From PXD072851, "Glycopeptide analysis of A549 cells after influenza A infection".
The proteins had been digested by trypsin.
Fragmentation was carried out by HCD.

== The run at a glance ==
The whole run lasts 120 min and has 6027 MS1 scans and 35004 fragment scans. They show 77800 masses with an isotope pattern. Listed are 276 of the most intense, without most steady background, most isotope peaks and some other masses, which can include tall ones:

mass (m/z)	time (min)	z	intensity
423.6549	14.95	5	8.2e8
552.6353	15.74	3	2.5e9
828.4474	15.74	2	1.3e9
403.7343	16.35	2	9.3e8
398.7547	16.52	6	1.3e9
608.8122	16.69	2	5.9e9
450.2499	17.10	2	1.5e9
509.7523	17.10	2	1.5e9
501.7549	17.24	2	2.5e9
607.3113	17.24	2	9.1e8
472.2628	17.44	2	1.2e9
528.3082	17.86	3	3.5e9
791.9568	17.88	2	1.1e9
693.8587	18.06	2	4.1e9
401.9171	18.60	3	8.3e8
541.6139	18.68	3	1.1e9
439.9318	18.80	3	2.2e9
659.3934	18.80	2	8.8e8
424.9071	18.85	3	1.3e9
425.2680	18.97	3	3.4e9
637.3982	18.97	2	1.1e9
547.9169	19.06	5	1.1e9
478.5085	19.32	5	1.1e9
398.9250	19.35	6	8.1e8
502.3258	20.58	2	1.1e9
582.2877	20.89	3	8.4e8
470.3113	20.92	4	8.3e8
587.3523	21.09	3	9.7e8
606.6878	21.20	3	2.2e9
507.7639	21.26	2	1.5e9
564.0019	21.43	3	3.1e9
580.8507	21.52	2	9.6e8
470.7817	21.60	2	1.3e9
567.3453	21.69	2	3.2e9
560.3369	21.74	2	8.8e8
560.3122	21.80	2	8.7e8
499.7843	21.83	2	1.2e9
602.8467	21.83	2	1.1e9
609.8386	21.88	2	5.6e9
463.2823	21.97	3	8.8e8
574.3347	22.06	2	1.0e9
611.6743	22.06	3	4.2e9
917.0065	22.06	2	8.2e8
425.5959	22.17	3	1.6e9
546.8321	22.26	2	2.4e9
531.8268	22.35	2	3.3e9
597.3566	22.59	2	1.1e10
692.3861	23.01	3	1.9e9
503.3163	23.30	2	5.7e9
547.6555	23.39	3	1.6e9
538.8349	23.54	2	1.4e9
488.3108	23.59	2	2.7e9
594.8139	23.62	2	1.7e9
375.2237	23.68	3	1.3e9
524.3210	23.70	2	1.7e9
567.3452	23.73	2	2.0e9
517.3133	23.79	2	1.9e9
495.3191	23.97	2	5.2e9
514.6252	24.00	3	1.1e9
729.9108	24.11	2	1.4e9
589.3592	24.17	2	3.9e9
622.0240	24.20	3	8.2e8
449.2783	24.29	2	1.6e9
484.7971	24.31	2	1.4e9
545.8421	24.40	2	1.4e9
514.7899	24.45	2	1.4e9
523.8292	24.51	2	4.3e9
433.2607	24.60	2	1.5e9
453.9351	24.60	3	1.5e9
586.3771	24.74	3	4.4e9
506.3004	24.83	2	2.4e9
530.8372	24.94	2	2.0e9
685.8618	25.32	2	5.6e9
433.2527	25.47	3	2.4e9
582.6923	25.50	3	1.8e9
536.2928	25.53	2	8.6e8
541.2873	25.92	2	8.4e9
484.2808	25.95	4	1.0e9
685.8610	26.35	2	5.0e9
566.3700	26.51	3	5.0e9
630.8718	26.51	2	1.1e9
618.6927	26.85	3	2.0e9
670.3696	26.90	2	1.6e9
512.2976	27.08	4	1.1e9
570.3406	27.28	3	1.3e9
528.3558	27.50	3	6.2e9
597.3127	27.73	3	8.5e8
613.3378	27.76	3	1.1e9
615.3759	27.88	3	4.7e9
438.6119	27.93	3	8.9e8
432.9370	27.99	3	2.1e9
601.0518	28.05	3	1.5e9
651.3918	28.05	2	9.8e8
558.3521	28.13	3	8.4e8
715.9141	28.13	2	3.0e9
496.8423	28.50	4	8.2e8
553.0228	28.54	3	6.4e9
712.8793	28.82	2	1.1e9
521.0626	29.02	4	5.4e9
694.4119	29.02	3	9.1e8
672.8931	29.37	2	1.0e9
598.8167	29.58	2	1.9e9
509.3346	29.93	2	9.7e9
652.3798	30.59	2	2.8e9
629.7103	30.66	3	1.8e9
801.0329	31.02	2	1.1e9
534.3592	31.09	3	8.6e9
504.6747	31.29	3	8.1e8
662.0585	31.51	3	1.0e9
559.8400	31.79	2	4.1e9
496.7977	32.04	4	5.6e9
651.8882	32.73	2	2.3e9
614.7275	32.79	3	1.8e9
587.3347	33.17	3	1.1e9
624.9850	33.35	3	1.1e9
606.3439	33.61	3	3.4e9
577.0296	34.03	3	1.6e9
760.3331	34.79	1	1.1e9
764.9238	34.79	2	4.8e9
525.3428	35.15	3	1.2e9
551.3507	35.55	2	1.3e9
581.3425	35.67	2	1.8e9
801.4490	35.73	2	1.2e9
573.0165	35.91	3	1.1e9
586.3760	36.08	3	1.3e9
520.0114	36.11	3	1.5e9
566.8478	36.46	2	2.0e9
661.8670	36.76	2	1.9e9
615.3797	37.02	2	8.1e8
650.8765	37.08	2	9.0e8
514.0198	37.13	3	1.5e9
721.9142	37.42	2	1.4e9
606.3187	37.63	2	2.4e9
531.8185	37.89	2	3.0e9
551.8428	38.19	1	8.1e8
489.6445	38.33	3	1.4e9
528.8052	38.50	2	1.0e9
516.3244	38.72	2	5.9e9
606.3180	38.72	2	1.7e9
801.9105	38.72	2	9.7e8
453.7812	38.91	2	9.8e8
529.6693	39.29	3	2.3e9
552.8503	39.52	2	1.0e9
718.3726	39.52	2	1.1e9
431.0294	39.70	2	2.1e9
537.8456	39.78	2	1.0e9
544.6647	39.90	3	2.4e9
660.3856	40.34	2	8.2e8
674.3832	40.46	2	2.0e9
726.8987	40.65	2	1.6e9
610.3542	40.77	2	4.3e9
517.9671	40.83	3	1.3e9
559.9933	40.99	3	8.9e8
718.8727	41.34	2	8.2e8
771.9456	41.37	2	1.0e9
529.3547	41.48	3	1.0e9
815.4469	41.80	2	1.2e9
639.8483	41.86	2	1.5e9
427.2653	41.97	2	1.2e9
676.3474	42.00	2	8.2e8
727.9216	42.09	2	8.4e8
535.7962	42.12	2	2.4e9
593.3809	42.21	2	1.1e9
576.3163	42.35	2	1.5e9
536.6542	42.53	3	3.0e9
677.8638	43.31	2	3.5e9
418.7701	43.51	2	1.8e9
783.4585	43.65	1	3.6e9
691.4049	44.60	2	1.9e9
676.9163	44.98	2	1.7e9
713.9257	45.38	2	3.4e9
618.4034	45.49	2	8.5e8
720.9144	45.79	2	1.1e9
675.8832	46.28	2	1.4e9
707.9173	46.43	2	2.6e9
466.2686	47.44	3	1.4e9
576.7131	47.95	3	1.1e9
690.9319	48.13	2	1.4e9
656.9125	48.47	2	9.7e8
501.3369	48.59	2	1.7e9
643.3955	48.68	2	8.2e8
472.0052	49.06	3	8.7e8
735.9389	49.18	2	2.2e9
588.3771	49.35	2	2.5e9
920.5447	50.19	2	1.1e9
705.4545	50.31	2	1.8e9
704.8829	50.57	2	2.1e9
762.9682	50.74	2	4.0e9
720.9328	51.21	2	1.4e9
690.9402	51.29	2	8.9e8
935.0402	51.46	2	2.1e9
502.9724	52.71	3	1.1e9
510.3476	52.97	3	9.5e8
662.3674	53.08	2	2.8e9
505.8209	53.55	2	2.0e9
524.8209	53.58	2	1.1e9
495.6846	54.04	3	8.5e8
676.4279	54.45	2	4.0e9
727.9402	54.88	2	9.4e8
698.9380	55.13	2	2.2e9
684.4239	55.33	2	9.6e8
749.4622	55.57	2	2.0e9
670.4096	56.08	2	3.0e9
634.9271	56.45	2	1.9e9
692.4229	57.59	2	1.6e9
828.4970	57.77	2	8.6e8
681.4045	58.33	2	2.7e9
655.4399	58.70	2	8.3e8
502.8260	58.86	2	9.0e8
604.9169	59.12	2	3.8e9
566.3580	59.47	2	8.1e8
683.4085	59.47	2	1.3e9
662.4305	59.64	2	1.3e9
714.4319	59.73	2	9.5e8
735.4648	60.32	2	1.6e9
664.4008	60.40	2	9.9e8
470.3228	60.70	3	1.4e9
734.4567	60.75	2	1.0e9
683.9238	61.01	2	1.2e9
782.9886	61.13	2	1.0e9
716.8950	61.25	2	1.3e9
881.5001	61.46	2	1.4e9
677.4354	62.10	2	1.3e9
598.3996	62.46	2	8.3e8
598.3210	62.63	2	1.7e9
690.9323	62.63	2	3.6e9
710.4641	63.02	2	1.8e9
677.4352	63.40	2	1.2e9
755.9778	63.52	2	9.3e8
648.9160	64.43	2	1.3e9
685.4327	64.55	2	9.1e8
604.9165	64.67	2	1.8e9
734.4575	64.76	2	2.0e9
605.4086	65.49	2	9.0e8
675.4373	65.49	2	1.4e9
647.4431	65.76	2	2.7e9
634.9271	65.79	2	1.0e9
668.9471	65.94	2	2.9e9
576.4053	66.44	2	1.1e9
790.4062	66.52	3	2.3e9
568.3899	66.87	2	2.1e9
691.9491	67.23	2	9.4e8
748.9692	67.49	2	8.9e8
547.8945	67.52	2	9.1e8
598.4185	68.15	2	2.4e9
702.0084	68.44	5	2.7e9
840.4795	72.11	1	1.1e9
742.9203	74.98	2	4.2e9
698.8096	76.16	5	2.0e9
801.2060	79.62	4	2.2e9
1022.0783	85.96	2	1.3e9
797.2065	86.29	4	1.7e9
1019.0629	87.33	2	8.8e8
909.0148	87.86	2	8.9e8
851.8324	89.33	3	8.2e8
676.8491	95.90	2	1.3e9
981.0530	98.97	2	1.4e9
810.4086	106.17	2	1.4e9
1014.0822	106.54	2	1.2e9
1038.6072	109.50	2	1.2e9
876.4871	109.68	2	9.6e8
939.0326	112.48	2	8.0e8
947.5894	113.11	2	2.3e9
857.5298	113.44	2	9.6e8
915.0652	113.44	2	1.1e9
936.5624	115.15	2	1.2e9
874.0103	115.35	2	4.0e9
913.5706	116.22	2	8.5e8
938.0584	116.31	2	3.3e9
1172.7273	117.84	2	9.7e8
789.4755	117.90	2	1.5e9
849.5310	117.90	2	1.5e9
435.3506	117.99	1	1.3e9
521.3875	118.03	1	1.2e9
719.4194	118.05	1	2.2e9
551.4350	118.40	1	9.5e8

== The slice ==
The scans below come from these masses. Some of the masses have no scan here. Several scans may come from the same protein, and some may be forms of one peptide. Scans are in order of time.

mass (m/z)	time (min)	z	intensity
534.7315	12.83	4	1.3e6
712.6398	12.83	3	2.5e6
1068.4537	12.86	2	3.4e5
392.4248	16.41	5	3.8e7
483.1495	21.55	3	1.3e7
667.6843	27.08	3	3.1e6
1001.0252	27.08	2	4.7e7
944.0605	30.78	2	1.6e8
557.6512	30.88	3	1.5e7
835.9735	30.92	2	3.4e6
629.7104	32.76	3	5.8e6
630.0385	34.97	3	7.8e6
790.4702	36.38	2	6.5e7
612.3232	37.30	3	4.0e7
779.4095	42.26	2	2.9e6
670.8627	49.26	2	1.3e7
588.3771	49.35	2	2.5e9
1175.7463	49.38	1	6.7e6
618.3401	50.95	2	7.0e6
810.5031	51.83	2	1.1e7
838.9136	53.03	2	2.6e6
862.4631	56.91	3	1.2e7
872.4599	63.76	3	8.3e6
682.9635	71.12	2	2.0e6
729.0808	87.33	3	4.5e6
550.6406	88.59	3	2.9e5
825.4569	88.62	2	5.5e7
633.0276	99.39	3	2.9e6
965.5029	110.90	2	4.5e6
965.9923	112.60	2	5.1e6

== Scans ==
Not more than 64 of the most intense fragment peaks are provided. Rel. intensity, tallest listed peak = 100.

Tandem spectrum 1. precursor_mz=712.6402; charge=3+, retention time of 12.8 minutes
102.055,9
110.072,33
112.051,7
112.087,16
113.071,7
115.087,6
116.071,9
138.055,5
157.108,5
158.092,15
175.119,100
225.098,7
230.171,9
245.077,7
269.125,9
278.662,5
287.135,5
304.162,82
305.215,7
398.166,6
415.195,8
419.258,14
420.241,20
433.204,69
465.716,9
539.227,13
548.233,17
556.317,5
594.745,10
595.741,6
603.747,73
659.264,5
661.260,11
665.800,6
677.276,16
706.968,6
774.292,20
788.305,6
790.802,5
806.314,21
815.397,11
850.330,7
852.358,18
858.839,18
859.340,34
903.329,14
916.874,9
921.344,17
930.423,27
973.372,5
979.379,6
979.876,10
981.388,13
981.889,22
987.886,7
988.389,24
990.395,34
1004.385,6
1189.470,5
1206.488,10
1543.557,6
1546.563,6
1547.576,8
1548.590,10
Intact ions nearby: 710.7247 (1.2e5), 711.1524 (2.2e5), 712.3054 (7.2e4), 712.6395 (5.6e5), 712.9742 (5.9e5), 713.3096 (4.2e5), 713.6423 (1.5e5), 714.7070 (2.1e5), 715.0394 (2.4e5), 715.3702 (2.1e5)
Identified fragments: 102.06 (immonium E), 110.07 (immonium H), 112.09 (immonium R-17), 157.11 (y1-18), 158.09 (y1-17), 175.12 (y1), 225.10 (int. HS), 245.08 (int. DE), 278.66 (b2^2), 287.14 (y2-17), 304.16 (y2), 305.22 (tag ion), 415.20 (y3-18), 419.26 (b1), 433.20 (y3), 465.72 (b6^2), 539.23 (y8^2), 548.23 (y4), 556.32 (b2), 594.75 (y9-18^2), 603.75 (y9^2), 659.26 (y5-18), 661.26 (y10^2), 665.80 (b9^2), 677.28 (y5), 706.97 (precursor-17^3), 788.31 (y6-18), 790.80 (y13^2), 806.31 (y6), 815.40 (b5), 850.33 (y14-18^2), 852.36 (b12^2), 903.33 (y7-18), 916.87 (b13^2), 921.34 (y7), 930.42 (b6), 1189.47 (y9-17), 1206.49 (y9)
Suggested sequence: [TMTpro]-NHSGN[Deamidated]DERDEEDEER, probability 95%
From: PHD finger protein 6 (PHF6, Q8IWS0)

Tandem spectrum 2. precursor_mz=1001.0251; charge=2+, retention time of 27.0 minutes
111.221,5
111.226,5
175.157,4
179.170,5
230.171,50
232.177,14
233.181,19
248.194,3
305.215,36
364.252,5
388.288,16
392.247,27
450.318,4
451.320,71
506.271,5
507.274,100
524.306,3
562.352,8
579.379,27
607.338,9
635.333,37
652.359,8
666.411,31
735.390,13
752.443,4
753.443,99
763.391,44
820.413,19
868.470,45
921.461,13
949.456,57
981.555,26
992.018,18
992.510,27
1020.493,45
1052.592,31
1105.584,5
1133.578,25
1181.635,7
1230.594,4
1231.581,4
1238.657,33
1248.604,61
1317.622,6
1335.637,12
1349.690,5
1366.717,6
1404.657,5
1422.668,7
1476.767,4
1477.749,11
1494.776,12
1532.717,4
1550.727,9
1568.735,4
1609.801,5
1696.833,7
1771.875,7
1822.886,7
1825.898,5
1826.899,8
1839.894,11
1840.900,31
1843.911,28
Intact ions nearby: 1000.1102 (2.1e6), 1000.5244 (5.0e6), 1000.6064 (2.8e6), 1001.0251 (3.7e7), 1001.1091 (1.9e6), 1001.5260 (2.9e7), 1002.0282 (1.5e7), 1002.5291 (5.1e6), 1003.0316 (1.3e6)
Identified fragments: 305.22 (tag ion), 364.25 (a1), 392.25 (b1), 451.32 (y1), 507.27 (b2), 562.35 (y2-17), 579.38 (y2), 607.34 (a3), 635.33 (b3), 666.41 (y3), 753.44 (y4), 763.39 (b4), 820.41 (b5), 868.47 (y5), 921.46 (a6), 949.46 (b6), 981.56 (y6), 992.02 (precursor-18^2), 992.51 (precursor-17^2), 1020.49 (b7), 1052.59 (y7), 1105.58 (a8), 1133.58 (b8), 1181.64 (y8), 1230.59 (b9-18), 1231.58 (b9-17), 1238.66 (y9), 1248.60 (b9), 1317.62 (b10-18), 1335.64 (b10), 1349.69 (y10-17), 1366.72 (y10), 1404.66 (b11-18), 1422.67 (b11), 1476.77 (y11-18), 1477.75 (y11-17), 1494.78 (y11), 1532.72 (b12-18), 1550.73 (b12), 1609.80 (y12)
Suggested sequence: [TMTpro]-SDQQGEALDSSQK[TMTpro], probability 99%
From: Leucine-rich repeat flightless-interacting protein 1 (LRRFIP1, Q32MZ4)

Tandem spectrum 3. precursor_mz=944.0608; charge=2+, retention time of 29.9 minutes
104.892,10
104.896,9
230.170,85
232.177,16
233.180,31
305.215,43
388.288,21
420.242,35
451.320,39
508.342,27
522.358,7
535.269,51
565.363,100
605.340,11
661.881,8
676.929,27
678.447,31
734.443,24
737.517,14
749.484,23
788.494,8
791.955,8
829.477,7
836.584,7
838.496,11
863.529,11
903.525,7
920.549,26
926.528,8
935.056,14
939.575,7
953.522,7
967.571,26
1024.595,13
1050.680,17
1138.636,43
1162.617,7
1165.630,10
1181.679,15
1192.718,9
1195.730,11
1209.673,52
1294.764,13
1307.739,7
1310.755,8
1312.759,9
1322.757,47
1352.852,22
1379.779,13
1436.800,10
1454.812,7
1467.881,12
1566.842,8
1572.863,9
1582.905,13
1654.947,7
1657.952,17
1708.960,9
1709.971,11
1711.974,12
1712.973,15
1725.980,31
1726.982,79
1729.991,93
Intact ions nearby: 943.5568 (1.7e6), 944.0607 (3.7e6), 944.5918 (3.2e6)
Identified fragments: 305.22 (tag ion), 420.24 (b1), 451.32 (y1), 508.34 (y2), 535.27 (b2), 565.36 (y3), 605.34 (b6^2), 661.88 (b7^2), 676.93 (y8^2), 678.45 (y4), 734.44 (y9^2), 749.48 (y5), 863.53 (y6), 903.53 (y7-17), 920.55 (y7), 935.06 (precursor-18^2), 939.58 (a3), 967.57 (b3), 1024.60 (b4), 1138.64 (b5), 1181.68 (a6), 1209.67 (b6), 1294.76 (a7), 1322.76 (b7), 1352.85 (y8), 1379.78 (b8), 1436.80 (b9), 1467.88 (y9)
Suggested sequence: [TMTpro]-DDK[TMTpro]GNAIGGK[TMTpro], probability 99%
From: Aldo-keto reductase family 1 member B10 (AKR1B10, O60218)

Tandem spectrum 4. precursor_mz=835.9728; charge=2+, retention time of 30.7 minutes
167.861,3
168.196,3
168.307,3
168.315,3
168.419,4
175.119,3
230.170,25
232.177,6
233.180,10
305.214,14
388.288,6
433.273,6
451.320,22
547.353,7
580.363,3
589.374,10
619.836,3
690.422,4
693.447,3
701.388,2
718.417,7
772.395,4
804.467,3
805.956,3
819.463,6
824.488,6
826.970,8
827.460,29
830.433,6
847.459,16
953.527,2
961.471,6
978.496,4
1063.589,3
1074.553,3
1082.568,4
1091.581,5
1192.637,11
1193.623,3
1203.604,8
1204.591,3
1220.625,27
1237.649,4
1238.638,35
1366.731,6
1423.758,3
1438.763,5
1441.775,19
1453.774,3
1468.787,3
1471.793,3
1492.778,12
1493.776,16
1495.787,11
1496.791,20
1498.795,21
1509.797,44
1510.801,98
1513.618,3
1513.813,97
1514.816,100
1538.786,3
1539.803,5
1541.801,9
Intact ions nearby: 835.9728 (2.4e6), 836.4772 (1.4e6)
Identified fragments: 305.21 (tag ion), 433.27 (b1), 451.32 (y1), 580.36 (y2), 589.37 (b2), 619.84 (y7^2), 690.42 (a3), 693.45 (y3), 701.39 (b3-17), 718.42 (b3), 819.46 (a4), 824.49 (y4), 826.97 (precursor-18^2), 827.46 (precursor-17^2), 830.43 (b4-17), 847.46 (b4), 953.53 (y5), 961.47 (b5-17), 978.50 (b5), 1063.59 (a6), 1074.55 (b6-17), 1082.57 (y6), 1091.58 (b6), 1192.64 (a7), 1203.60 (b7-17), 1220.63 (b7)
Suggested sequence: [TMTpro]-QREEMLEK[TMTpro], probability 99%
From: Leucine-rich repeat flightless-interacting protein 1 (LRRFIP1, Q32MZ4)

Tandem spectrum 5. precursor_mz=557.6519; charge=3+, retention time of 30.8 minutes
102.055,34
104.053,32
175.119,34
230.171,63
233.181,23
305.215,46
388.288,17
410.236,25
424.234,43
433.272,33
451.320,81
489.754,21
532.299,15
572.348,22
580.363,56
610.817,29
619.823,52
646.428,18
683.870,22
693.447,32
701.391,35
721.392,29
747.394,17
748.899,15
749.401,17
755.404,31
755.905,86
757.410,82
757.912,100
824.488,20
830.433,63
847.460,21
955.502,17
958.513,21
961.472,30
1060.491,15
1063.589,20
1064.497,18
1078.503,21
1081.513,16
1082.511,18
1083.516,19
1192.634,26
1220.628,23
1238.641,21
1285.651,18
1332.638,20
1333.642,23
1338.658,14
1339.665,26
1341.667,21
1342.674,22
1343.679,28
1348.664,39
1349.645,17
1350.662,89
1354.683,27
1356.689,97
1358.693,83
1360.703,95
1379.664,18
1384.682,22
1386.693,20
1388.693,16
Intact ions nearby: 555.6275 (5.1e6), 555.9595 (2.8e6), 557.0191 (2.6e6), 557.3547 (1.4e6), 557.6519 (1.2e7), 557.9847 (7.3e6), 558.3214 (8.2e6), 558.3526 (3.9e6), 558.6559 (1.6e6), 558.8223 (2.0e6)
Same neutral mass as scan 4, at another charge and at about the same time. Shared peaks include scan 4's b1, b4, b7, y1, y2, y3 and y4.
Identified fragments: 102.06 (immonium E), 104.05 (immonium M), 305.22 (tag ion), 424.23 (b4^2), 433.27 (b1), 451.32 (y1), 489.75 (b5^2), 572.35 (b2-17), 580.36 (y2), 610.82 (b7^2), 693.45 (y3), 701.39 (b3-17), 824.49 (y4), 830.43 (b4-17), 847.46 (b4), 961.47 (b5-17), 1192.63 (a7), 1220.63 (b7)
Suggested sequence: [TMTpro]-QREEMLEK[TMTpro], probability 99%
From: Leucine-rich repeat flightless-interacting protein 1 (LRRFIP1, Q32MZ4)

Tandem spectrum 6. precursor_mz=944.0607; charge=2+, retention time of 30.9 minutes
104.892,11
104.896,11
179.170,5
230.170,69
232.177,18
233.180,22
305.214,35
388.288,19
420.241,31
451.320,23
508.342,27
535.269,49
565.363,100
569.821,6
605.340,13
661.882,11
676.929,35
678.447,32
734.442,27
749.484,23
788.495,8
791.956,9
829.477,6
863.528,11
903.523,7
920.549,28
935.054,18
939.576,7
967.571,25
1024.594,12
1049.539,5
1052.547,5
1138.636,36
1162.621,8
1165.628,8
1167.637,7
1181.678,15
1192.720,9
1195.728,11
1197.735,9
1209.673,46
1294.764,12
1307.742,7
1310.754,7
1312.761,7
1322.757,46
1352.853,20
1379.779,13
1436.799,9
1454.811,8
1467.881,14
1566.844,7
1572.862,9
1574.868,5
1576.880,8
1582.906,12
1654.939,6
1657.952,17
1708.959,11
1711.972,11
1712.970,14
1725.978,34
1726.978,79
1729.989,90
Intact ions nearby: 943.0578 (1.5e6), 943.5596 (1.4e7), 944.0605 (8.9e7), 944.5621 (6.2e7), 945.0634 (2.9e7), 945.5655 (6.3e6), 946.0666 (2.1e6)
Same precursor as scan 3. Shared peaks include scan 3's y4, y5, y6, y7, y8, y8^2, y9 and y9^2.
Identified fragments: 305.21 (tag ion), 420.24 (b1), 451.32 (y1), 508.34 (y2), 535.27 (b2), 565.36 (y3), 569.82 (b5^2), 605.34 (b6^2), 661.88 (b7^2), 676.93 (y8^2), 678.45 (y4), 734.44 (y9^2), 749.48 (y5), 863.53 (y6), 903.52 (y7-17), 920.55 (y7), 935.05 (precursor-18^2), 939.58 (a3), 967.57 (b3), 1024.59 (b4), 1138.64 (b5), 1181.68 (a6), 1209.67 (b6), 1294.76 (a7), 1322.76 (b7), 1352.85 (y8), 1379.78 (b8), 1436.80 (b9), 1467.88 (y9)
Suggested sequence: [TMTpro]-DDK[TMTpro]GNAIGGK[TMTpro], probability 99%
From: Aldo-keto reductase family 1 member B10 (AKR1B10, O60218)

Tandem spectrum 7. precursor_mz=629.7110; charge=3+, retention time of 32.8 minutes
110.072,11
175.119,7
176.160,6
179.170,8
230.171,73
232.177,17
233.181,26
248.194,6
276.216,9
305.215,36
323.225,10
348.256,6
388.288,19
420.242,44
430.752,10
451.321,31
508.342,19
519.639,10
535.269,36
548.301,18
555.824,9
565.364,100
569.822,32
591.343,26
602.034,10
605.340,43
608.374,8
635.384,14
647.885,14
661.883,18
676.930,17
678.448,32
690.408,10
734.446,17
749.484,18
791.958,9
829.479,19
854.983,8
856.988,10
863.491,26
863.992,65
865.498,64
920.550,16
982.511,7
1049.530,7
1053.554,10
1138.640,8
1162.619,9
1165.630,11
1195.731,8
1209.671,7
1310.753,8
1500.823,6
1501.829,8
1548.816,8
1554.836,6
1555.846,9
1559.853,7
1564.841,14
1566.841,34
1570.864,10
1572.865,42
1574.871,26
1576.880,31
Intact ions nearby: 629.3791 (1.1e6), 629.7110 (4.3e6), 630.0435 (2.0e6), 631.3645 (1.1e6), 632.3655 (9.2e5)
Same neutral mass as scan 3, at another charge, but 3 min later. Shared peaks include scan 3's y1, y2, y3, y4, y5, y7, y8^2 and y9^2.
Identified fragments: 305.22 (tag ion), 420.24 (b1), 451.32 (y1), 508.34 (y2), 535.27 (b2), 565.36 (y3), 569.82 (b5^2), 605.34 (b6^2), 661.88 (b7^2), 676.93 (y8^2), 678.45 (y4), 734.45 (y9^2), 749.48 (y5), 920.55 (y7), 1138.64 (b5), 1209.67 (b6)
Suggested sequence: [TMTpro]-DDK[TMTpro]GNAIGGK[TMTpro], probability 99%
From: Aldo-keto reductase family 1 member B10 (AKR1B10, O60218)

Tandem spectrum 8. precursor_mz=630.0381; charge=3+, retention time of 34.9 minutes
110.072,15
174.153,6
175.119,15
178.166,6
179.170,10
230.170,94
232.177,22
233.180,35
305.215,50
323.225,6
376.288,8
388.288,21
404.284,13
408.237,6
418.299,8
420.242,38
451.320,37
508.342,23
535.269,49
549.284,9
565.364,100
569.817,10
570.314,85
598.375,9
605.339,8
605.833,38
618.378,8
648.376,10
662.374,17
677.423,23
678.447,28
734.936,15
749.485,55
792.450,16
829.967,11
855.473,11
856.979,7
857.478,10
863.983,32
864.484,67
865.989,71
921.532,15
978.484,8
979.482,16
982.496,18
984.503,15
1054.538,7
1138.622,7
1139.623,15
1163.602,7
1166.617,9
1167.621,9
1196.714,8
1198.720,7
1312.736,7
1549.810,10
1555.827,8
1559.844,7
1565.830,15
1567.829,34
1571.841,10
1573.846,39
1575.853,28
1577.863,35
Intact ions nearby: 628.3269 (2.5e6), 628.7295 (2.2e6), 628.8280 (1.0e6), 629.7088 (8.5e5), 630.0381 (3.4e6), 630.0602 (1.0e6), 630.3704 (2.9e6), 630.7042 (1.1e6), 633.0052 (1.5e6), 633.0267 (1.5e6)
Relative to scan 7, the neutral mass is about 0.98 Da heavier. Recurring here: that scan's b1, b2, y1, y2, y3, y4 and y5. Shifted by that mass, divided by the ion's charge: scan 7's b5 to 1139.62, b5^2 to 570.31, b6^2 to 605.83, b7^2 to 662.37, y7 to 921.53.
Identified fragments: 305.22 (tag ion), 420.24 (b1), 451.32 (y1), 508.34 (y2), 535.27 (b2), 565.36 (y3), 570.31 (b5^2), 605.83 (b6^2), 662.37 (b7^2), 677.42 (y8^2), 678.45 (y4), 734.94 (y9^2), 749.49 (y5), 921.53 (y7), 1139.62 (b5)
Suggested sequence: [TMTpro]-DDK[TMTpro]GN[Deamidated]AIGGK[TMTpro], probability 98%
From: Aldo-keto reductase family 1 member B10 (AKR1B10, O60218)

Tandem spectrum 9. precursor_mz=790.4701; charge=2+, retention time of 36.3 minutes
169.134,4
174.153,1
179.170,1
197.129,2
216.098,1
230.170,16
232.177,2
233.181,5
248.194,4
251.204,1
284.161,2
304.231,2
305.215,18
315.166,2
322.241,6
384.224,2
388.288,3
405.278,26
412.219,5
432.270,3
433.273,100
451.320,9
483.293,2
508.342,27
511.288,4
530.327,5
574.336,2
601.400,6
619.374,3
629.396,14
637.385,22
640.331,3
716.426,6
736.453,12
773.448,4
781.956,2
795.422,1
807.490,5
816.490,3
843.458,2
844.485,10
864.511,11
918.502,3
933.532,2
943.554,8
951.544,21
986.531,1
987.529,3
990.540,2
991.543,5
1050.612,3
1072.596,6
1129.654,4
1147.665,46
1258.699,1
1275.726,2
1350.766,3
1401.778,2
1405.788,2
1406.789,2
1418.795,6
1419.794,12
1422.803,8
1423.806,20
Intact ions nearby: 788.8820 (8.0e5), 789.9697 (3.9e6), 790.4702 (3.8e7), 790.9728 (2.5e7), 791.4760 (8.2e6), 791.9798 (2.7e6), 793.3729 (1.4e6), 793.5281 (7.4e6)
Identified fragments: 169.13 (int. PV-28), 197.13 (int. PV), 216.10 (int. SGA), 284.16 (int. PVS), 305.22 (tag ion), 315.17 (int. VSGA), 405.28 (a1), 412.22 (int. PVSGA), 433.27 (b1), 451.32 (y1), 508.34 (y2), 511.29 (int. PVSGAV), 530.33 (b2), 574.34 (y9^2), 601.40 (a3), 619.37 (y3-18), 629.40 (b3), 637.39 (y3), 716.43 (b4), 736.45 (y4), 773.45 (b5), 781.96 (precursor-17^2), 807.49 (y5), 816.49 (a6), 844.49 (b6), 864.51 (y6), 933.53 (y7-18), 943.55 (b7), 951.54 (y7), 1050.61 (y8), 1072.60 (b8), 1129.65 (y9-18), 1147.67 (y9)
Suggested sequence: [TMTpro]-QPVSGAVEGK[TMTpro], probability 99%
From: Caveolae-associated protein 2 (CAVIN2, O95810)

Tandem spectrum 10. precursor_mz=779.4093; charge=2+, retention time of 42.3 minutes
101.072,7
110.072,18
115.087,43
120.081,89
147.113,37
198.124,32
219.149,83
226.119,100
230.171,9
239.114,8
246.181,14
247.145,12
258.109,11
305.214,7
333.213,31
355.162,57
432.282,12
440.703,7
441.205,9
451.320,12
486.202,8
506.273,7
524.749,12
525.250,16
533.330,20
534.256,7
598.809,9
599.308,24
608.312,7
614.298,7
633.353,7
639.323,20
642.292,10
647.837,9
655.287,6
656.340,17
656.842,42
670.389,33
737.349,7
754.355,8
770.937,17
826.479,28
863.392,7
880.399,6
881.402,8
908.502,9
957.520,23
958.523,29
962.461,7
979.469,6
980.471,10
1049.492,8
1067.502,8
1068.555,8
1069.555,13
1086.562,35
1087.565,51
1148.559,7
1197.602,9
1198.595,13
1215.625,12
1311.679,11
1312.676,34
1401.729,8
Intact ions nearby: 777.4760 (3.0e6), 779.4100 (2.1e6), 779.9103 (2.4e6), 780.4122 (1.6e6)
Identified fragments: -
Suggested sequence: no confident match

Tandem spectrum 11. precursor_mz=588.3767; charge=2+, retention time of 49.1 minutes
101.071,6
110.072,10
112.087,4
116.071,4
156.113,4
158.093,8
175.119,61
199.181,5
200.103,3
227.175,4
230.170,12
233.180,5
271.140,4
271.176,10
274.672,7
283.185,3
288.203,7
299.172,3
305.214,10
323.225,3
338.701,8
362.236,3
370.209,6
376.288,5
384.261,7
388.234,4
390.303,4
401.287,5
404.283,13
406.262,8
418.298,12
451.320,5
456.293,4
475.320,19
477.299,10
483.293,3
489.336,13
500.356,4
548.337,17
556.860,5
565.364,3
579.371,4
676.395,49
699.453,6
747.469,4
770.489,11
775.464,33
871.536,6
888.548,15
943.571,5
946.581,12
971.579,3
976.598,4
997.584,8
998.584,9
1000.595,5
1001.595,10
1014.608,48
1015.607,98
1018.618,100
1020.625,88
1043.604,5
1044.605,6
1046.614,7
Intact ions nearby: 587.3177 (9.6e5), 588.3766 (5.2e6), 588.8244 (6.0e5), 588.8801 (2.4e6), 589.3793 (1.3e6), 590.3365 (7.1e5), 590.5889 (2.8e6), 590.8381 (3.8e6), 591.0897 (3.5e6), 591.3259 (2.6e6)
Identified fragments: 101.07 (immonium Q), 112.09 (immonium R-17), 158.09 (y1-17), 175.12 (y1), 271.14 (int. AAQ), 271.18 (y2-17), 288.20 (y2), 299.17 (int. AQV), 305.21 (tag ion), 370.21 (int. AAQV), 384.26 (y3-17), 401.29 (y3), 406.26 (b1), 477.30 (b2), 500.36 (y4), 548.34 (b3), 579.37 (precursor-18^2), 676.40 (b4), 699.45 (y6), 747.47 (a5), 770.49 (y7), 775.46 (b5), 888.55 (b6)
Suggested sequence: [TMTpro]-TAAQVLIR, probability 99%
From: Aldo-keto reductase family 1 member B10 (AKR1B10, O60218)

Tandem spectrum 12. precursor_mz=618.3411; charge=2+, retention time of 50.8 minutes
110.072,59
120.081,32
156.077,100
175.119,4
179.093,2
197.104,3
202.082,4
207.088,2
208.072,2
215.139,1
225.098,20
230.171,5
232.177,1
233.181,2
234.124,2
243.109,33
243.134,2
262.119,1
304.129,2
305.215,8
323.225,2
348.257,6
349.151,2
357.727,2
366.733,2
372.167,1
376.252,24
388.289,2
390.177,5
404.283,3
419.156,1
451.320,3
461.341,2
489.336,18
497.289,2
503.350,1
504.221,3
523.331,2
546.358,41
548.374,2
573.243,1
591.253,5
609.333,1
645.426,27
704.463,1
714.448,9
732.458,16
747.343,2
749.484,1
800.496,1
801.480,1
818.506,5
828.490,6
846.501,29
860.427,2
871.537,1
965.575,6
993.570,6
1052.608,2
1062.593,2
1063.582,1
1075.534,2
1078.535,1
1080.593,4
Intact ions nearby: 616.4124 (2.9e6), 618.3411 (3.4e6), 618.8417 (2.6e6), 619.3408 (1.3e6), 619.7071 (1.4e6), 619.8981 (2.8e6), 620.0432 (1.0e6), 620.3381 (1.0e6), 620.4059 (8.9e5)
Identified fragments: 110.07 (immonium H), 120.08 (immonium F), 156.08 (y1), 202.08 (int. SN), 225.10 (y2-18), 234.12 (int. NF-28), 243.11 (y2), 262.12 (int. NF), 305.22 (tag ion), 348.26 (a1), 349.15 (int. SNF), 372.17 (y3-18), 376.25 (b1), 390.18 (y3), 461.34 (a2), 489.34 (b2), 504.22 (y4), 546.36 (b3), 573.24 (y5-18), 591.25 (y5), 609.33 (precursor-18^2), 645.43 (b4), 704.46 (a5), 714.45 (b5-18), 732.46 (b5), 747.34 (y7), 818.51 (a6), 828.49 (b6-18), 846.50 (b6), 860.43 (y8), 965.58 (a7), 993.57 (b7), 1052.61 (a8), 1062.59 (b8-18), 1063.58 (b8-17), 1080.59 (b8)
Suggested sequence: [TMTpro]-ALGVSNFSH, probability 99%
From: Aldo-keto reductase family 1 member B10 (AKR1B10, O60218)

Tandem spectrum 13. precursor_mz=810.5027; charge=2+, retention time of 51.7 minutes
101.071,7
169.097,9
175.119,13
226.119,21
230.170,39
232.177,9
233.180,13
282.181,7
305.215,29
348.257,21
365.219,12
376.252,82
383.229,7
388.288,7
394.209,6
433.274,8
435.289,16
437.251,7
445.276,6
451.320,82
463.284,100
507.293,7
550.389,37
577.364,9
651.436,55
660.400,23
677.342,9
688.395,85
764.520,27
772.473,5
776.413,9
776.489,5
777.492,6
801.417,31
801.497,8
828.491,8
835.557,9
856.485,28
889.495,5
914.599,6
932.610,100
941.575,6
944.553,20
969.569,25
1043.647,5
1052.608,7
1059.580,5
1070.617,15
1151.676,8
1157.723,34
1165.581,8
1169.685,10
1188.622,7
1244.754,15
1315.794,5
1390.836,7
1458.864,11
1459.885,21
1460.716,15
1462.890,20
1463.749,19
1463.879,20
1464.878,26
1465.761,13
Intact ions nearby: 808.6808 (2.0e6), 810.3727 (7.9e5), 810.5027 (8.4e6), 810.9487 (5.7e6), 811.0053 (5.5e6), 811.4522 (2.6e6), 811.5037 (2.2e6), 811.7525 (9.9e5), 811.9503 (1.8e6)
Identified fragments: 101.07 (immonium Q), 169.10 (int. PA), 226.12 (int. PQ), 282.18 (int. PAL), 305.22 (tag ion), 348.26 (a1), 376.25 (b1), 383.23 (int. PALT), 394.21 (int. PQPA), 435.29 (a2), 445.28 (b2-18), 451.32 (y1), 463.28 (b2), 507.29 (int. PQPAL), 550.39 (y2), 651.44 (y3), 660.40 (a4), 688.40 (b4), 764.52 (y4), 801.50 (precursor-18^2), 828.49 (a6), 835.56 (y5), 856.49 (b6), 914.60 (y6-18), 932.61 (y6), 941.58 (a7), 969.57 (b7), 1043.65 (y7-17), 1052.61 (b8-18), 1070.62 (b8), 1151.68 (b9-18), 1157.72 (y8), 1169.69 (b9), 1244.75 (y9)
Suggested sequence: [TMTpro]-ASPQPALTVK[TMTpro], probability 99%
From: Uncharacterized protein C19orf47 (C19orf47, Q8N9M1)
Likely interfering peptide: [TMTpro]-QEDVIATANLSR (2+, m/z 810.95): 175.12 (y1), 677.34 (b3), 776.41 (b4), 889.50 (b5), 944.55 (y9), 1059.58 (y10), 1188.62 (y11)

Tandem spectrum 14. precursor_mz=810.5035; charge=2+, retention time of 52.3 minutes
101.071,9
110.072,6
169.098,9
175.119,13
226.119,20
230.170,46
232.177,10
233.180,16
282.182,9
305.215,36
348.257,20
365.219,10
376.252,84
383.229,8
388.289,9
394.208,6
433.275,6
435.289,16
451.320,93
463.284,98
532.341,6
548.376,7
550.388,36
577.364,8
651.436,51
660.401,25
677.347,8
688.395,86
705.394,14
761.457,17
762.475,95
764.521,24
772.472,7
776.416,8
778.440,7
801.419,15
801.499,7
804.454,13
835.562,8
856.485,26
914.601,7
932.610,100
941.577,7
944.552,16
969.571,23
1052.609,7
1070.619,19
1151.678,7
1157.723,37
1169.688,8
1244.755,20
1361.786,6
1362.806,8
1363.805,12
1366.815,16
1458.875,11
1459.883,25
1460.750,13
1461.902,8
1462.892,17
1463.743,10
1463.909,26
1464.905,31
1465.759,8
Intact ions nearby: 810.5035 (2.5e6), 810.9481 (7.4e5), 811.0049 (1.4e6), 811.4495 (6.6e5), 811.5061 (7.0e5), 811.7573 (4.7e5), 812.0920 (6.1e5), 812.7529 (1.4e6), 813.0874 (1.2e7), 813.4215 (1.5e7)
Same precursor as scan 13. The peaks in common include that scan's y1, y2, y3, y4, y5, y6, y8 and y9.
Identified fragments: 101.07 (immonium Q), 169.10 (int. PA), 226.12 (int. PQ), 282.18 (int. PAL), 305.22 (tag ion), 348.26 (a1), 376.25 (b1), 383.23 (int. PALT), 394.21 (int. PQPA), 435.29 (a2), 451.32 (y1), 463.28 (b2), 532.34 (a3), 550.39 (y2), 651.44 (y3), 660.40 (a4), 688.40 (b4), 764.52 (y4), 801.50 (precursor-18^2), 835.56 (y5), 856.49 (b6), 914.60 (y6-18), 932.61 (y6), 941.58 (a7), 969.57 (b7), 1052.61 (b8-18), 1070.62 (b8), 1151.68 (b9-18), 1157.72 (y8), 1169.69 (b9), 1244.76 (y9)
Suggested sequence: [TMTpro]-ASPQPALTVK[TMTpro], probability 99%
From: Uncharacterized protein C19orf47 (C19orf47, Q8N9M1)

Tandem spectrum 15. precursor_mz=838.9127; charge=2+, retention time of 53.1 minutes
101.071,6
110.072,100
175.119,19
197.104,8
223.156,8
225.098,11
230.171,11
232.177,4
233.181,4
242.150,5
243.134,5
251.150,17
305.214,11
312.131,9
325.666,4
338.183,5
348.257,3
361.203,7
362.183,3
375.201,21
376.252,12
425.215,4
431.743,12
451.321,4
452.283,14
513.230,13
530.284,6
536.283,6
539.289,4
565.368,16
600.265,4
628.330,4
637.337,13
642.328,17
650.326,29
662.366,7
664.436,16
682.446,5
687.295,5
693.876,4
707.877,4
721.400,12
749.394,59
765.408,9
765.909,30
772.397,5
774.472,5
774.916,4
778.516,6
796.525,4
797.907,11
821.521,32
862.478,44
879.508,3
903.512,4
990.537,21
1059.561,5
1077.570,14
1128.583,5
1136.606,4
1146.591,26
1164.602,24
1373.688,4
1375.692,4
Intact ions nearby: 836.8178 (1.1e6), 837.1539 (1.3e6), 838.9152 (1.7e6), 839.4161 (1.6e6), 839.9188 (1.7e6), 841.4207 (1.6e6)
Identified fragments: 101.07 (immonium Q), 110.07 (immonium H), 197.10 (int. SH-28), 223.16 (int. HL-28), 225.10 (int. SH), 242.15 (int. LQ), 243.13 (int. LE), 251.15 (int. HL), 305.21 (tag ion), 312.13 (int. SSH), 338.18 (int. SHL), 348.26 (a1), 376.25 (b1), 425.22 (int. SSHL), 513.23 (y4), 536.28 (b2), 600.27 (y5), 642.33 (b9-18^2), 650.33 (b3), 687.30 (y6), 707.88 (b10^2), 721.40 (a4), 749.39 (b4), 772.40 (b11^2), 862.48 (b5), 990.54 (b6), 1059.56 (b7-18), 1077.57 (b7), 1136.61 (a8), 1146.59 (b8-18), 1164.60 (b8)
Suggested sequence: [TMTpro]-AC[Carbamidomethyl]NVLQSSHLED, probability 99%
From: Aldo-keto reductase family 1 member B10 (AKR1B10, O60218)

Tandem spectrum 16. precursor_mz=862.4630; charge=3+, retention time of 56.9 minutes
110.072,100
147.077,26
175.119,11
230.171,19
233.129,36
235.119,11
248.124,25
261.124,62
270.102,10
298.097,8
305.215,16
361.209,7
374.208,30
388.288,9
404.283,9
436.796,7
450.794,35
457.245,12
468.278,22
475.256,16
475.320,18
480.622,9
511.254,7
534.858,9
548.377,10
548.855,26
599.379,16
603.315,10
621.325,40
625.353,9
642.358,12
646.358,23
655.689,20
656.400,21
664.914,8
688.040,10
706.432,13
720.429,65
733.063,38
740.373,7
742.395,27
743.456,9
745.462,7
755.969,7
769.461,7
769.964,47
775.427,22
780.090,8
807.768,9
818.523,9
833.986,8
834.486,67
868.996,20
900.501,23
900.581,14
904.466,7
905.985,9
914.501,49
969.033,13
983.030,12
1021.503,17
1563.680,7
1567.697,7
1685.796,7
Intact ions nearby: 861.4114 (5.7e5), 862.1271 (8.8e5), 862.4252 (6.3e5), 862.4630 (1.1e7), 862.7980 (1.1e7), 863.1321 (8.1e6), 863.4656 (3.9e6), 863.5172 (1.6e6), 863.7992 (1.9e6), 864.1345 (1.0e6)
Identified fragments: 110.07 (immonium H), 147.08 (y1), 233.13 (int. PY-28), 235.12 (int. HP), 248.12 (y2), 261.12 (int. PY), 270.10 (int. C[Carbamidomethyl]H-28), 298.10 (int. C[Carbamidomethyl]H), 305.22 (tag ion), 361.21 (y3), 374.21 (int. PYL), 450.79 (b2^2), 468.28 (b1), 475.26 (int. PYLT), 548.86 (b4^2), 599.38 (b5^2), 603.32 (y5-18), 621.33 (y5), 656.40 (b6^2), 720.43 (b7^2), 740.37 (y6-18), 769.96 (b8^2), 834.49 (b9^2), 900.58 (b2), 905.99 (b10-17^2), 914.50 (b10^2), 983.03 (b11^2), 1685.80 (y14)
Suggested sequence: [TMTpro]-YK[TMTpro]PVTNQVEC[Carbamidomethyl]HPYLTQ, probability 99%
From: Aldo-keto reductase family 1 member B10 (AKR1B10, O60218) (or a close relative)

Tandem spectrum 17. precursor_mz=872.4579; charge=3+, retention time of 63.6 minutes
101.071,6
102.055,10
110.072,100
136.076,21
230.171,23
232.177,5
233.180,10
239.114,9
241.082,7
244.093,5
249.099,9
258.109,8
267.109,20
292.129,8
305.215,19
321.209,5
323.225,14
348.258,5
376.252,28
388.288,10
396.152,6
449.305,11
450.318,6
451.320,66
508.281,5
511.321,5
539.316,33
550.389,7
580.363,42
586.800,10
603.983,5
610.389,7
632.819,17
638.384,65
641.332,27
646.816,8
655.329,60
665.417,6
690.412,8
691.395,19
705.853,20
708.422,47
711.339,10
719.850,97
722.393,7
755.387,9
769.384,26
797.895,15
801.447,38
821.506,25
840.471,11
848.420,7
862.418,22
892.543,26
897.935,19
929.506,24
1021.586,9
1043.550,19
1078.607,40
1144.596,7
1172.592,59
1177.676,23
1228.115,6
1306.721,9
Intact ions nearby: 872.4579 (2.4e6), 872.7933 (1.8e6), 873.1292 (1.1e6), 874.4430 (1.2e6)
Identified fragments: 101.07 (immonium Q), 102.06 (immonium E), 110.07 (immonium H), 136.08 (immonium Y), 239.11 (int. EH-28), 244.09 (int. NE), 249.10 (int. EH-18), 258.11 (int. QE), 267.11 (int. EH), 292.13 (int. YQ), 305.22 (tag ion), 348.26 (a1), 376.25 (b1), 396.15 (int. EHE), 451.32 (y1), 511.32 (a2), 539.32 (b2), 580.36 (y2), 610.39 (a3), 638.38 (b3), 646.82 (b8-17^2), 655.33 (b8^2), 690.41 (y3-18), 691.40 (y3-17), 708.42 (y3), 711.34 (b9-17^2), 719.85 (b9^2), 722.39 (y10^2), 769.38 (b10^2), 797.90 (b11^2), 801.45 (b4), 821.51 (y4), 862.42 (b12^2), 892.54 (y5), 897.94 (b13^2), 929.51 (b5), 1021.59 (y6), 1043.55 (b6), 1078.61 (y7), 1144.60 (a7), 1172.59 (b7), 1177.68 (y8), 1306.72 (y9)
Suggested sequence: [TMTpro]-AYVYQNEHEVGEAIQEK[TMTpro], probability 99%
From: Aldo-keto reductase family 1 member B10 (AKR1B10, O60218)

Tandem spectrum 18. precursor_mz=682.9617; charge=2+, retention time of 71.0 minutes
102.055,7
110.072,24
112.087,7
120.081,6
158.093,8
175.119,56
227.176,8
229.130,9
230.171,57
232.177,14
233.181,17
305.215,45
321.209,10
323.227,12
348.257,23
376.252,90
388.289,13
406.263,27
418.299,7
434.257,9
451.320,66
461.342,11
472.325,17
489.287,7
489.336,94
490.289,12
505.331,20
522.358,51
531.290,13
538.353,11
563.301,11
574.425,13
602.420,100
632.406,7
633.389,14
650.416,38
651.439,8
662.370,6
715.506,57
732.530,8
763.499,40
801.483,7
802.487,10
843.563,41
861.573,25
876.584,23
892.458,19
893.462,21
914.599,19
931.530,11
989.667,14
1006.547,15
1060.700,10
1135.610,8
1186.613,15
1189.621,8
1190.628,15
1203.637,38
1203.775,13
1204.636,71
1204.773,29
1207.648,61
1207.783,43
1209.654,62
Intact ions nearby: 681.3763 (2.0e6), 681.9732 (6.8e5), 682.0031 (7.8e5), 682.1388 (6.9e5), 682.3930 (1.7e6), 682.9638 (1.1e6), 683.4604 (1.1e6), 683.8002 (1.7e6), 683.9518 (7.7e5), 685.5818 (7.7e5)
Identified fragments: 227.18 (int. LL), 305.22 (tag ion), 348.26 (a1), 376.25 (b1), 451.32 (y1), 461.34 (a2), 489.34 (b2), 505.33 (y2-17), 522.36 (y2), 574.43 (a3), 602.42 (b3), 632.41 (y3-18), 633.39 (y3-17), 650.42 (y3), 715.51 (b4), 763.50 (y4), 843.56 (b5), 876.58 (y5), 914.60 (b6), 989.67 (y6)
Suggested sequence: [TMTpro]-ALLLQAK[TMTpro], probability 99%
From: Metaxin-1 (MTX1, Q13505) (or a close relative)

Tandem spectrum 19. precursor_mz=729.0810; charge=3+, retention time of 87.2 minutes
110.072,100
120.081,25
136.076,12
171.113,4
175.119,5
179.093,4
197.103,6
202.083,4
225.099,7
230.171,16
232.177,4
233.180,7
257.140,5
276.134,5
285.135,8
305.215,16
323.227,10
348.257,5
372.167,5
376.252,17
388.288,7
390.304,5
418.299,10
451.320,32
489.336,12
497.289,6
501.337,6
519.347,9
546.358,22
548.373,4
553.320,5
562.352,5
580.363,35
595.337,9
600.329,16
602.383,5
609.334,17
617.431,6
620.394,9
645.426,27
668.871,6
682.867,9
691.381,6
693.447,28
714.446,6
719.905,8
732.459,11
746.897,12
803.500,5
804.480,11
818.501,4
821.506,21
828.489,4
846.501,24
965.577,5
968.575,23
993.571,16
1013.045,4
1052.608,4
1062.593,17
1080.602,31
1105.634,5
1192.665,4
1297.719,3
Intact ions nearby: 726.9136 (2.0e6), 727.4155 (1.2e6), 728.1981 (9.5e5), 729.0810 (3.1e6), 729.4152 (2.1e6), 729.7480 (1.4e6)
Compared with scan 12, the neutral mass is about 949.55 Da heavier. Shared peaks include scan 12's b1, b2, b3, b4, b5, b6, b7 and b8. Shifted by that mass: that scan's y1 to 1105.63 (y6 here), y2 to 1192.67 (y7 here).
Identified fragments: 110.07 (immonium H), 120.08 (immonium F), 171.11 (int. LG), 197.10 (int. SH-28), 202.08 (int. SN), 225.10 (int. SH), 257.14 (int. HF-28), 276.13 (int. FQ), 285.14 (int. HF), 305.22 (tag ion), 348.26 (a1), 372.17 (int. FSH), 376.25 (b1), 451.32 (y1), 489.34 (b2), 546.36 (b3), 553.32 (y6^2), 562.35 (y2-18), 580.36 (y2), 600.33 (b9-18^2), 609.33 (b9^2), 617.43 (a4), 645.43 (b4), 682.87 (b10^2), 693.45 (y3), 714.45 (b5-18), 732.46 (b5), 746.90 (b11^2), 803.50 (y4-18), 804.48 (y4-17), 818.50 (a6), 821.51 (y4), 828.49 (b6-18), 846.50 (b6), 965.58 (a7), 968.58 (y5), 993.57 (b7), 1052.61 (a8), 1062.59 (b8-18), 1080.60 (b8), 1105.63 (y6), 1192.67 (y7)
Suggested sequence: [TMTpro]-ALGVSNFSHFQIEK[TMTpro], probability 99%
From: Aldo-keto reductase family 1 member B10 (AKR1B10, O60218)

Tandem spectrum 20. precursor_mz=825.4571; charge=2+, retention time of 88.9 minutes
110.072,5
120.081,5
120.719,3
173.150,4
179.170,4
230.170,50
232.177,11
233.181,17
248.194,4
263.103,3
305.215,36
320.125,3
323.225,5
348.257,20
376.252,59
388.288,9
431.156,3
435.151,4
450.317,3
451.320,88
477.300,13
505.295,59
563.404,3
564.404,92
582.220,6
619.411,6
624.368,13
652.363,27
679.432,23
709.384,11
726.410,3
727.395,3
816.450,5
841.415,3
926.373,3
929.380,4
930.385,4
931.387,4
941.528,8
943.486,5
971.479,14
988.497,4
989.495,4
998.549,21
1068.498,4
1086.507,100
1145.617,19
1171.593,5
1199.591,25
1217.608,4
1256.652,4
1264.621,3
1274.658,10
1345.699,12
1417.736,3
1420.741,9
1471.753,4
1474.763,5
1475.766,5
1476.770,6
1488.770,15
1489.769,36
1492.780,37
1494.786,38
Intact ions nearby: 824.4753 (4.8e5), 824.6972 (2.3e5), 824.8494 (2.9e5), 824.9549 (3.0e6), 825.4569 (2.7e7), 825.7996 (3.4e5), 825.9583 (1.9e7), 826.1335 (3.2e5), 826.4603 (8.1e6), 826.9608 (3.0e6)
Identified fragments: 120.08 (immonium F), 263.10 (int. DF), 305.22 (tag ion), 320.13 (int. FGD), 348.26 (a1), 376.25 (b1), 435.15 (int. GDFD), 451.32 (y1), 477.30 (a2), 505.30 (b2), 564.40 (y2), 624.37 (a3), 652.36 (b3), 679.43 (y3), 709.38 (b4), 816.45 (precursor-18^2), 941.53 (y5), 943.49 (a6), 971.48 (b6), 998.55 (y6), 1068.50 (b7-18), 1086.51 (b7), 1145.62 (y7), 1171.59 (a8), 1199.59 (b8), 1256.65 (y8-18), 1274.66 (y8)
Suggested sequence: [TMTpro]-AEFGDFDIK[TMTpro], probability 99%
From: PHD finger protein 6 (PHF6, Q8IWS0)

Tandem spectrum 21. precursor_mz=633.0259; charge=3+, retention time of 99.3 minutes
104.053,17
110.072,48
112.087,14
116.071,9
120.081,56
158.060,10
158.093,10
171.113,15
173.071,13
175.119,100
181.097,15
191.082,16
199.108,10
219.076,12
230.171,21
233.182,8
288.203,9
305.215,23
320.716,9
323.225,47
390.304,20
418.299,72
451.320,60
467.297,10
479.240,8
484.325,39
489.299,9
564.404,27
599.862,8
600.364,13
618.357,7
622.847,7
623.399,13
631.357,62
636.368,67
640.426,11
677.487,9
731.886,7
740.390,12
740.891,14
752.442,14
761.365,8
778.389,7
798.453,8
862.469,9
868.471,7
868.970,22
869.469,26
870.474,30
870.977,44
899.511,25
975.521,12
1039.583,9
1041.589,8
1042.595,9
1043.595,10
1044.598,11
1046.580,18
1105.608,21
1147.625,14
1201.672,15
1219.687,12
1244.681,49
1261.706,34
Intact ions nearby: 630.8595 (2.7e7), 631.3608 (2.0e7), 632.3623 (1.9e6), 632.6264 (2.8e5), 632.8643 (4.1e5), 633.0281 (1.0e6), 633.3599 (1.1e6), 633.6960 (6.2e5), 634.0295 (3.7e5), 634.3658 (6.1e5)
Identified fragments: 112.09 (immonium R-17), 120.08 (immonium F), 158.09 (y1-17), 171.11 (int. PT-28), 175.12 (y1), 181.10 (int. PT-18), 199.11 (int. PT), 305.22 (tag ion), 320.72 (y5^2), 390.30 (a1), 418.30 (b1), 467.30 (y4-17), 484.33 (y4), 618.36 (b2-18), 622.85 (y10-17^2), 623.40 (y5-17), 631.36 (y10^2), 636.37 (b2), 640.43 (y5), 740.39 (y11^2), 740.89 (y11^2 isotope), 752.44 (y6-17), 778.39 (int. PTFFER), 899.51 (y7-17), 1046.58 (y8-17), 1147.63 (y9-17), 1244.68 (y10-17), 1261.71 (y10)
Suggested sequence: [TMTpro]-LW[Dioxidation]PTFFERPLVR, probability 40%; or another sequence or form, probability 60%
From: Aldo-keto reductase family 1 member B10 (AKR1B10, O60218), if the peptide is right

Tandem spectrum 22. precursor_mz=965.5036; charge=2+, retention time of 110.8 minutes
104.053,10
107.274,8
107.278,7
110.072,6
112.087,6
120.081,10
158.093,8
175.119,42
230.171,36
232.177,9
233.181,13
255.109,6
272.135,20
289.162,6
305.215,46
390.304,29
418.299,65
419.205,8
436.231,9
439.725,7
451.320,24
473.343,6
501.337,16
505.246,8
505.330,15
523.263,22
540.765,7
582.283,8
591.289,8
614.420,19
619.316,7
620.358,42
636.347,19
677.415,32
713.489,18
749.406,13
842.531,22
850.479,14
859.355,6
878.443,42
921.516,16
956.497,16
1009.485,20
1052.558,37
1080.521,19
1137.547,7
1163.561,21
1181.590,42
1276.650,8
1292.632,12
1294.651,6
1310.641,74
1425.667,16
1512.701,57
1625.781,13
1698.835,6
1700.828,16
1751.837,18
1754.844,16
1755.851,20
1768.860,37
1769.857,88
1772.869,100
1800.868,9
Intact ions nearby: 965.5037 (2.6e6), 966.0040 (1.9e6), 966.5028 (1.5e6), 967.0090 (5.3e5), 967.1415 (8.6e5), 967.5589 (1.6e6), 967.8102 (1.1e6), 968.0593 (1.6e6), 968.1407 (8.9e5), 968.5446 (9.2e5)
Identified fragments: 104.05 (immonium M), 112.09 (immonium R-17), 120.08 (immonium F), 158.09 (y1-17), 175.12 (y1), 272.14 (y2-17), 289.16 (y2), 305.22 (tag ion), 390.30 (a1), 418.30 (b1), 419.21 (y3-17), 436.23 (y3), 505.33 (b2), 523.26 (y4), 619.32 (y5-17), 620.36 (b3), 636.35 (y5), 749.41 (b4), 850.48 (y7), 878.44 (b5), 921.52 (y8), 956.50 (precursor-18^2), 1009.49 (b6), 1052.56 (y9), 1080.52 (b7), 1163.56 (b8-18), 1276.65 (b9-18), 1292.63 (y11-18), 1294.65 (b9), 1310.64 (y11), 1425.67 (y12), 1512.70 (y13)
Suggested sequence: [TMTpro]-LSDEEMATILSFNR, probability 99%
From: Aldo-keto reductase family 1 member B10 (AKR1B10, O60218) (or a close relative)

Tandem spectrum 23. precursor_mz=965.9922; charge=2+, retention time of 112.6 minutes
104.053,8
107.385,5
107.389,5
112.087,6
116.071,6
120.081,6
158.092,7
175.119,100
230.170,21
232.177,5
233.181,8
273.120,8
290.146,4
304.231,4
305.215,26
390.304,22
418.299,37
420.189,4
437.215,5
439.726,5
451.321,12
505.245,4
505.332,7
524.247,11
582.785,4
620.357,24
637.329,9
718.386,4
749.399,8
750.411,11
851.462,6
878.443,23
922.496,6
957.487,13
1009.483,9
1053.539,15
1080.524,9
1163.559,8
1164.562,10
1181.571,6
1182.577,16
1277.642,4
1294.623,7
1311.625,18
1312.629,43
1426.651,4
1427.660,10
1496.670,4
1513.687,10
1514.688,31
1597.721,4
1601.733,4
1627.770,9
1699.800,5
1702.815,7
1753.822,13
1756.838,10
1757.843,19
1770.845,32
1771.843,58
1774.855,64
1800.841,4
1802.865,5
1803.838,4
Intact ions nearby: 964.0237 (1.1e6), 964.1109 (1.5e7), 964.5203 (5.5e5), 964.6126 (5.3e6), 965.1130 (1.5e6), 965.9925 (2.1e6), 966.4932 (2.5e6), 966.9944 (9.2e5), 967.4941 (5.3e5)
Compared with scan 22, the neutral mass is about 0.98 Da heavier. The peaks in common include that scan's b1, b2, b3, b4, b5, b6, b7 and y1. Shifted by that mass: scan 22's y2 to 290.15, y3 to 437.22, y4 to 524.25, y5 to 637.33, y7 to 851.46.
Identified fragments: 104.05 (immonium M), 112.09 (immonium R-17), 120.08 (immonium F), 158.09 (y1-17), 175.12 (y1), 273.12 (y2-17), 290.15 (y2), 305.22 (tag ion), 390.30 (a1), 418.30 (b1), 420.19 (y3-17), 437.22 (y3), 505.33 (b2), 524.25 (y4), 582.79 (y10-18^2), 620.36 (b3), 637.33 (y5), 749.40 (b4), 750.41 (y6), 851.46 (y7), 878.44 (b5), 922.50 (y8), 1009.48 (b6), 1053.54 (y9), 1080.52 (b7), 1163.56 (b8-18), 1164.56 (y10-18), 1181.57 (b8), 1182.58 (y10), 1311.63 (y11), 1426.65 (y12), 1496.67 (y13-17), 1513.69 (y13)
Suggested sequence: [TMTpro]-LSDEEMATILSFN[Deamidated]R, probability 99%
From: Aldo-keto reductase family 1 member B10 (AKR1B10, O60218) (or a close relative)

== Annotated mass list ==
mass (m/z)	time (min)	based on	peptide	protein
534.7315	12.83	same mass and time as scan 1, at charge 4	[TMTpro]-NHSGN[Deamidated]DERDEEDEER	PHF6
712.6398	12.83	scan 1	[TMTpro]-NHSGN[Deamidated]DERDEEDEER	PHF6
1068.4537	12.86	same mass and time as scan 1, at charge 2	[TMTpro]-NHSGN[Deamidated]DERDEEDEER	PHF6
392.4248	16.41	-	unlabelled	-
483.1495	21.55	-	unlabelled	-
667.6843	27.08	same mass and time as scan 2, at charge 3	[TMTpro]-SDQQGEALDSSQK[TMTpro]	LRRFIP1
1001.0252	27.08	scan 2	[TMTpro]-SDQQGEALDSSQK[TMTpro]	LRRFIP1
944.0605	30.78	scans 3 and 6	[TMTpro]-DDK[TMTpro]GNAIGGK[TMTpro]	AKR1B10
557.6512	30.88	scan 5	[TMTpro]-QREEMLEK[TMTpro]	LRRFIP1
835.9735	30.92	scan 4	[TMTpro]-QREEMLEK[TMTpro]	LRRFIP1
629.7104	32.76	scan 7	[TMTpro]-DDK[TMTpro]GNAIGGK[TMTpro]	AKR1B10
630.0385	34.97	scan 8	[TMTpro]-DDK[TMTpro]GN[Deamidated]AIGGK[TMTpro]	AKR1B10
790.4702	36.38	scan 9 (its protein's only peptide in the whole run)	[TMTpro]-QPVSGAVEGK[TMTpro]	CAVIN2 (rests on one peptide)
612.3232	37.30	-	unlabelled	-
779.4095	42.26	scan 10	unlabelled	-
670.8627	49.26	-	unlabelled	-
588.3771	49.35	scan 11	[TMTpro]-TAAQVLIR	AKR1B10
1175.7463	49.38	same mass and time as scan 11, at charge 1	[TMTpro]-TAAQVLIR	AKR1B10
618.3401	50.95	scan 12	[TMTpro]-ALGVSNFSH	AKR1B10
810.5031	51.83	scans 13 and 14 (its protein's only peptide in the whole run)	[TMTpro]-ASPQPALTVK[TMTpro]	C19orf47 (rests on one peptide)
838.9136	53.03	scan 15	[TMTpro]-AC[Carbamidomethyl]NVLQSSHLED	AKR1B10
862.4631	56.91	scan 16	[TMTpro]-YK[TMTpro]PVTNQVEC[Carbamidomethyl]HPYLTQ	AKR1B10 (or a close relative)
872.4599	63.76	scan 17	[TMTpro]-AYVYQNEHEVGEAIQEK[TMTpro]	AKR1B10
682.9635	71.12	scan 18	[TMTpro]-ALLLQAK[TMTpro]	MTX1 (or a close relative)
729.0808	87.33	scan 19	[TMTpro]-ALGVSNFSHFQIEK[TMTpro]	AKR1B10
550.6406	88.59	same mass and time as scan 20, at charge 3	[TMTpro]-AEFGDFDIK[TMTpro]	PHF6
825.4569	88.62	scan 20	[TMTpro]-AEFGDFDIK[TMTpro]	PHF6
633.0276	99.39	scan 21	[TMTpro]-LW[Dioxidation]PTFFERPLVR (only a guess)	AKR1B10, if the peptide is right
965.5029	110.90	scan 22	[TMTpro]-LSDEEMATILSFNR	AKR1B10 (or a close relative)
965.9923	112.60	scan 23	[TMTpro]-LSDEEMATILSFN[Deamidated]R	AKR1B10 (or a close relative)

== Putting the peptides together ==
- Scans 1 and 20: 2 peptides of PHD finger protein 6 (PHF6, Q8IWS0). These scans cover residues 258-266 and 328-342 of its 365 residues.
- Scans 2, 4 and 5: 2 peptides of Leucine-rich repeat flightless-interacting protein 1 (LRRFIP1, Q32MZ4). These scans cover residues 243-250 and 555-567 of its 808 residues.
- Scans 3, 6, 7, 8, 11, 12, 15, 16, 17, 19, 22 and 23: 8 peptides of Aldo-keto reductase family 1 member B10 (AKR1B10, O60218). These scans cover residues 46-62, 126-135, 156-169, 178-193, 244-251, 281-294 and 298-309 of its 316 residues. 2 of the peptides could also come from a close relative. Scan 21 may belong here too.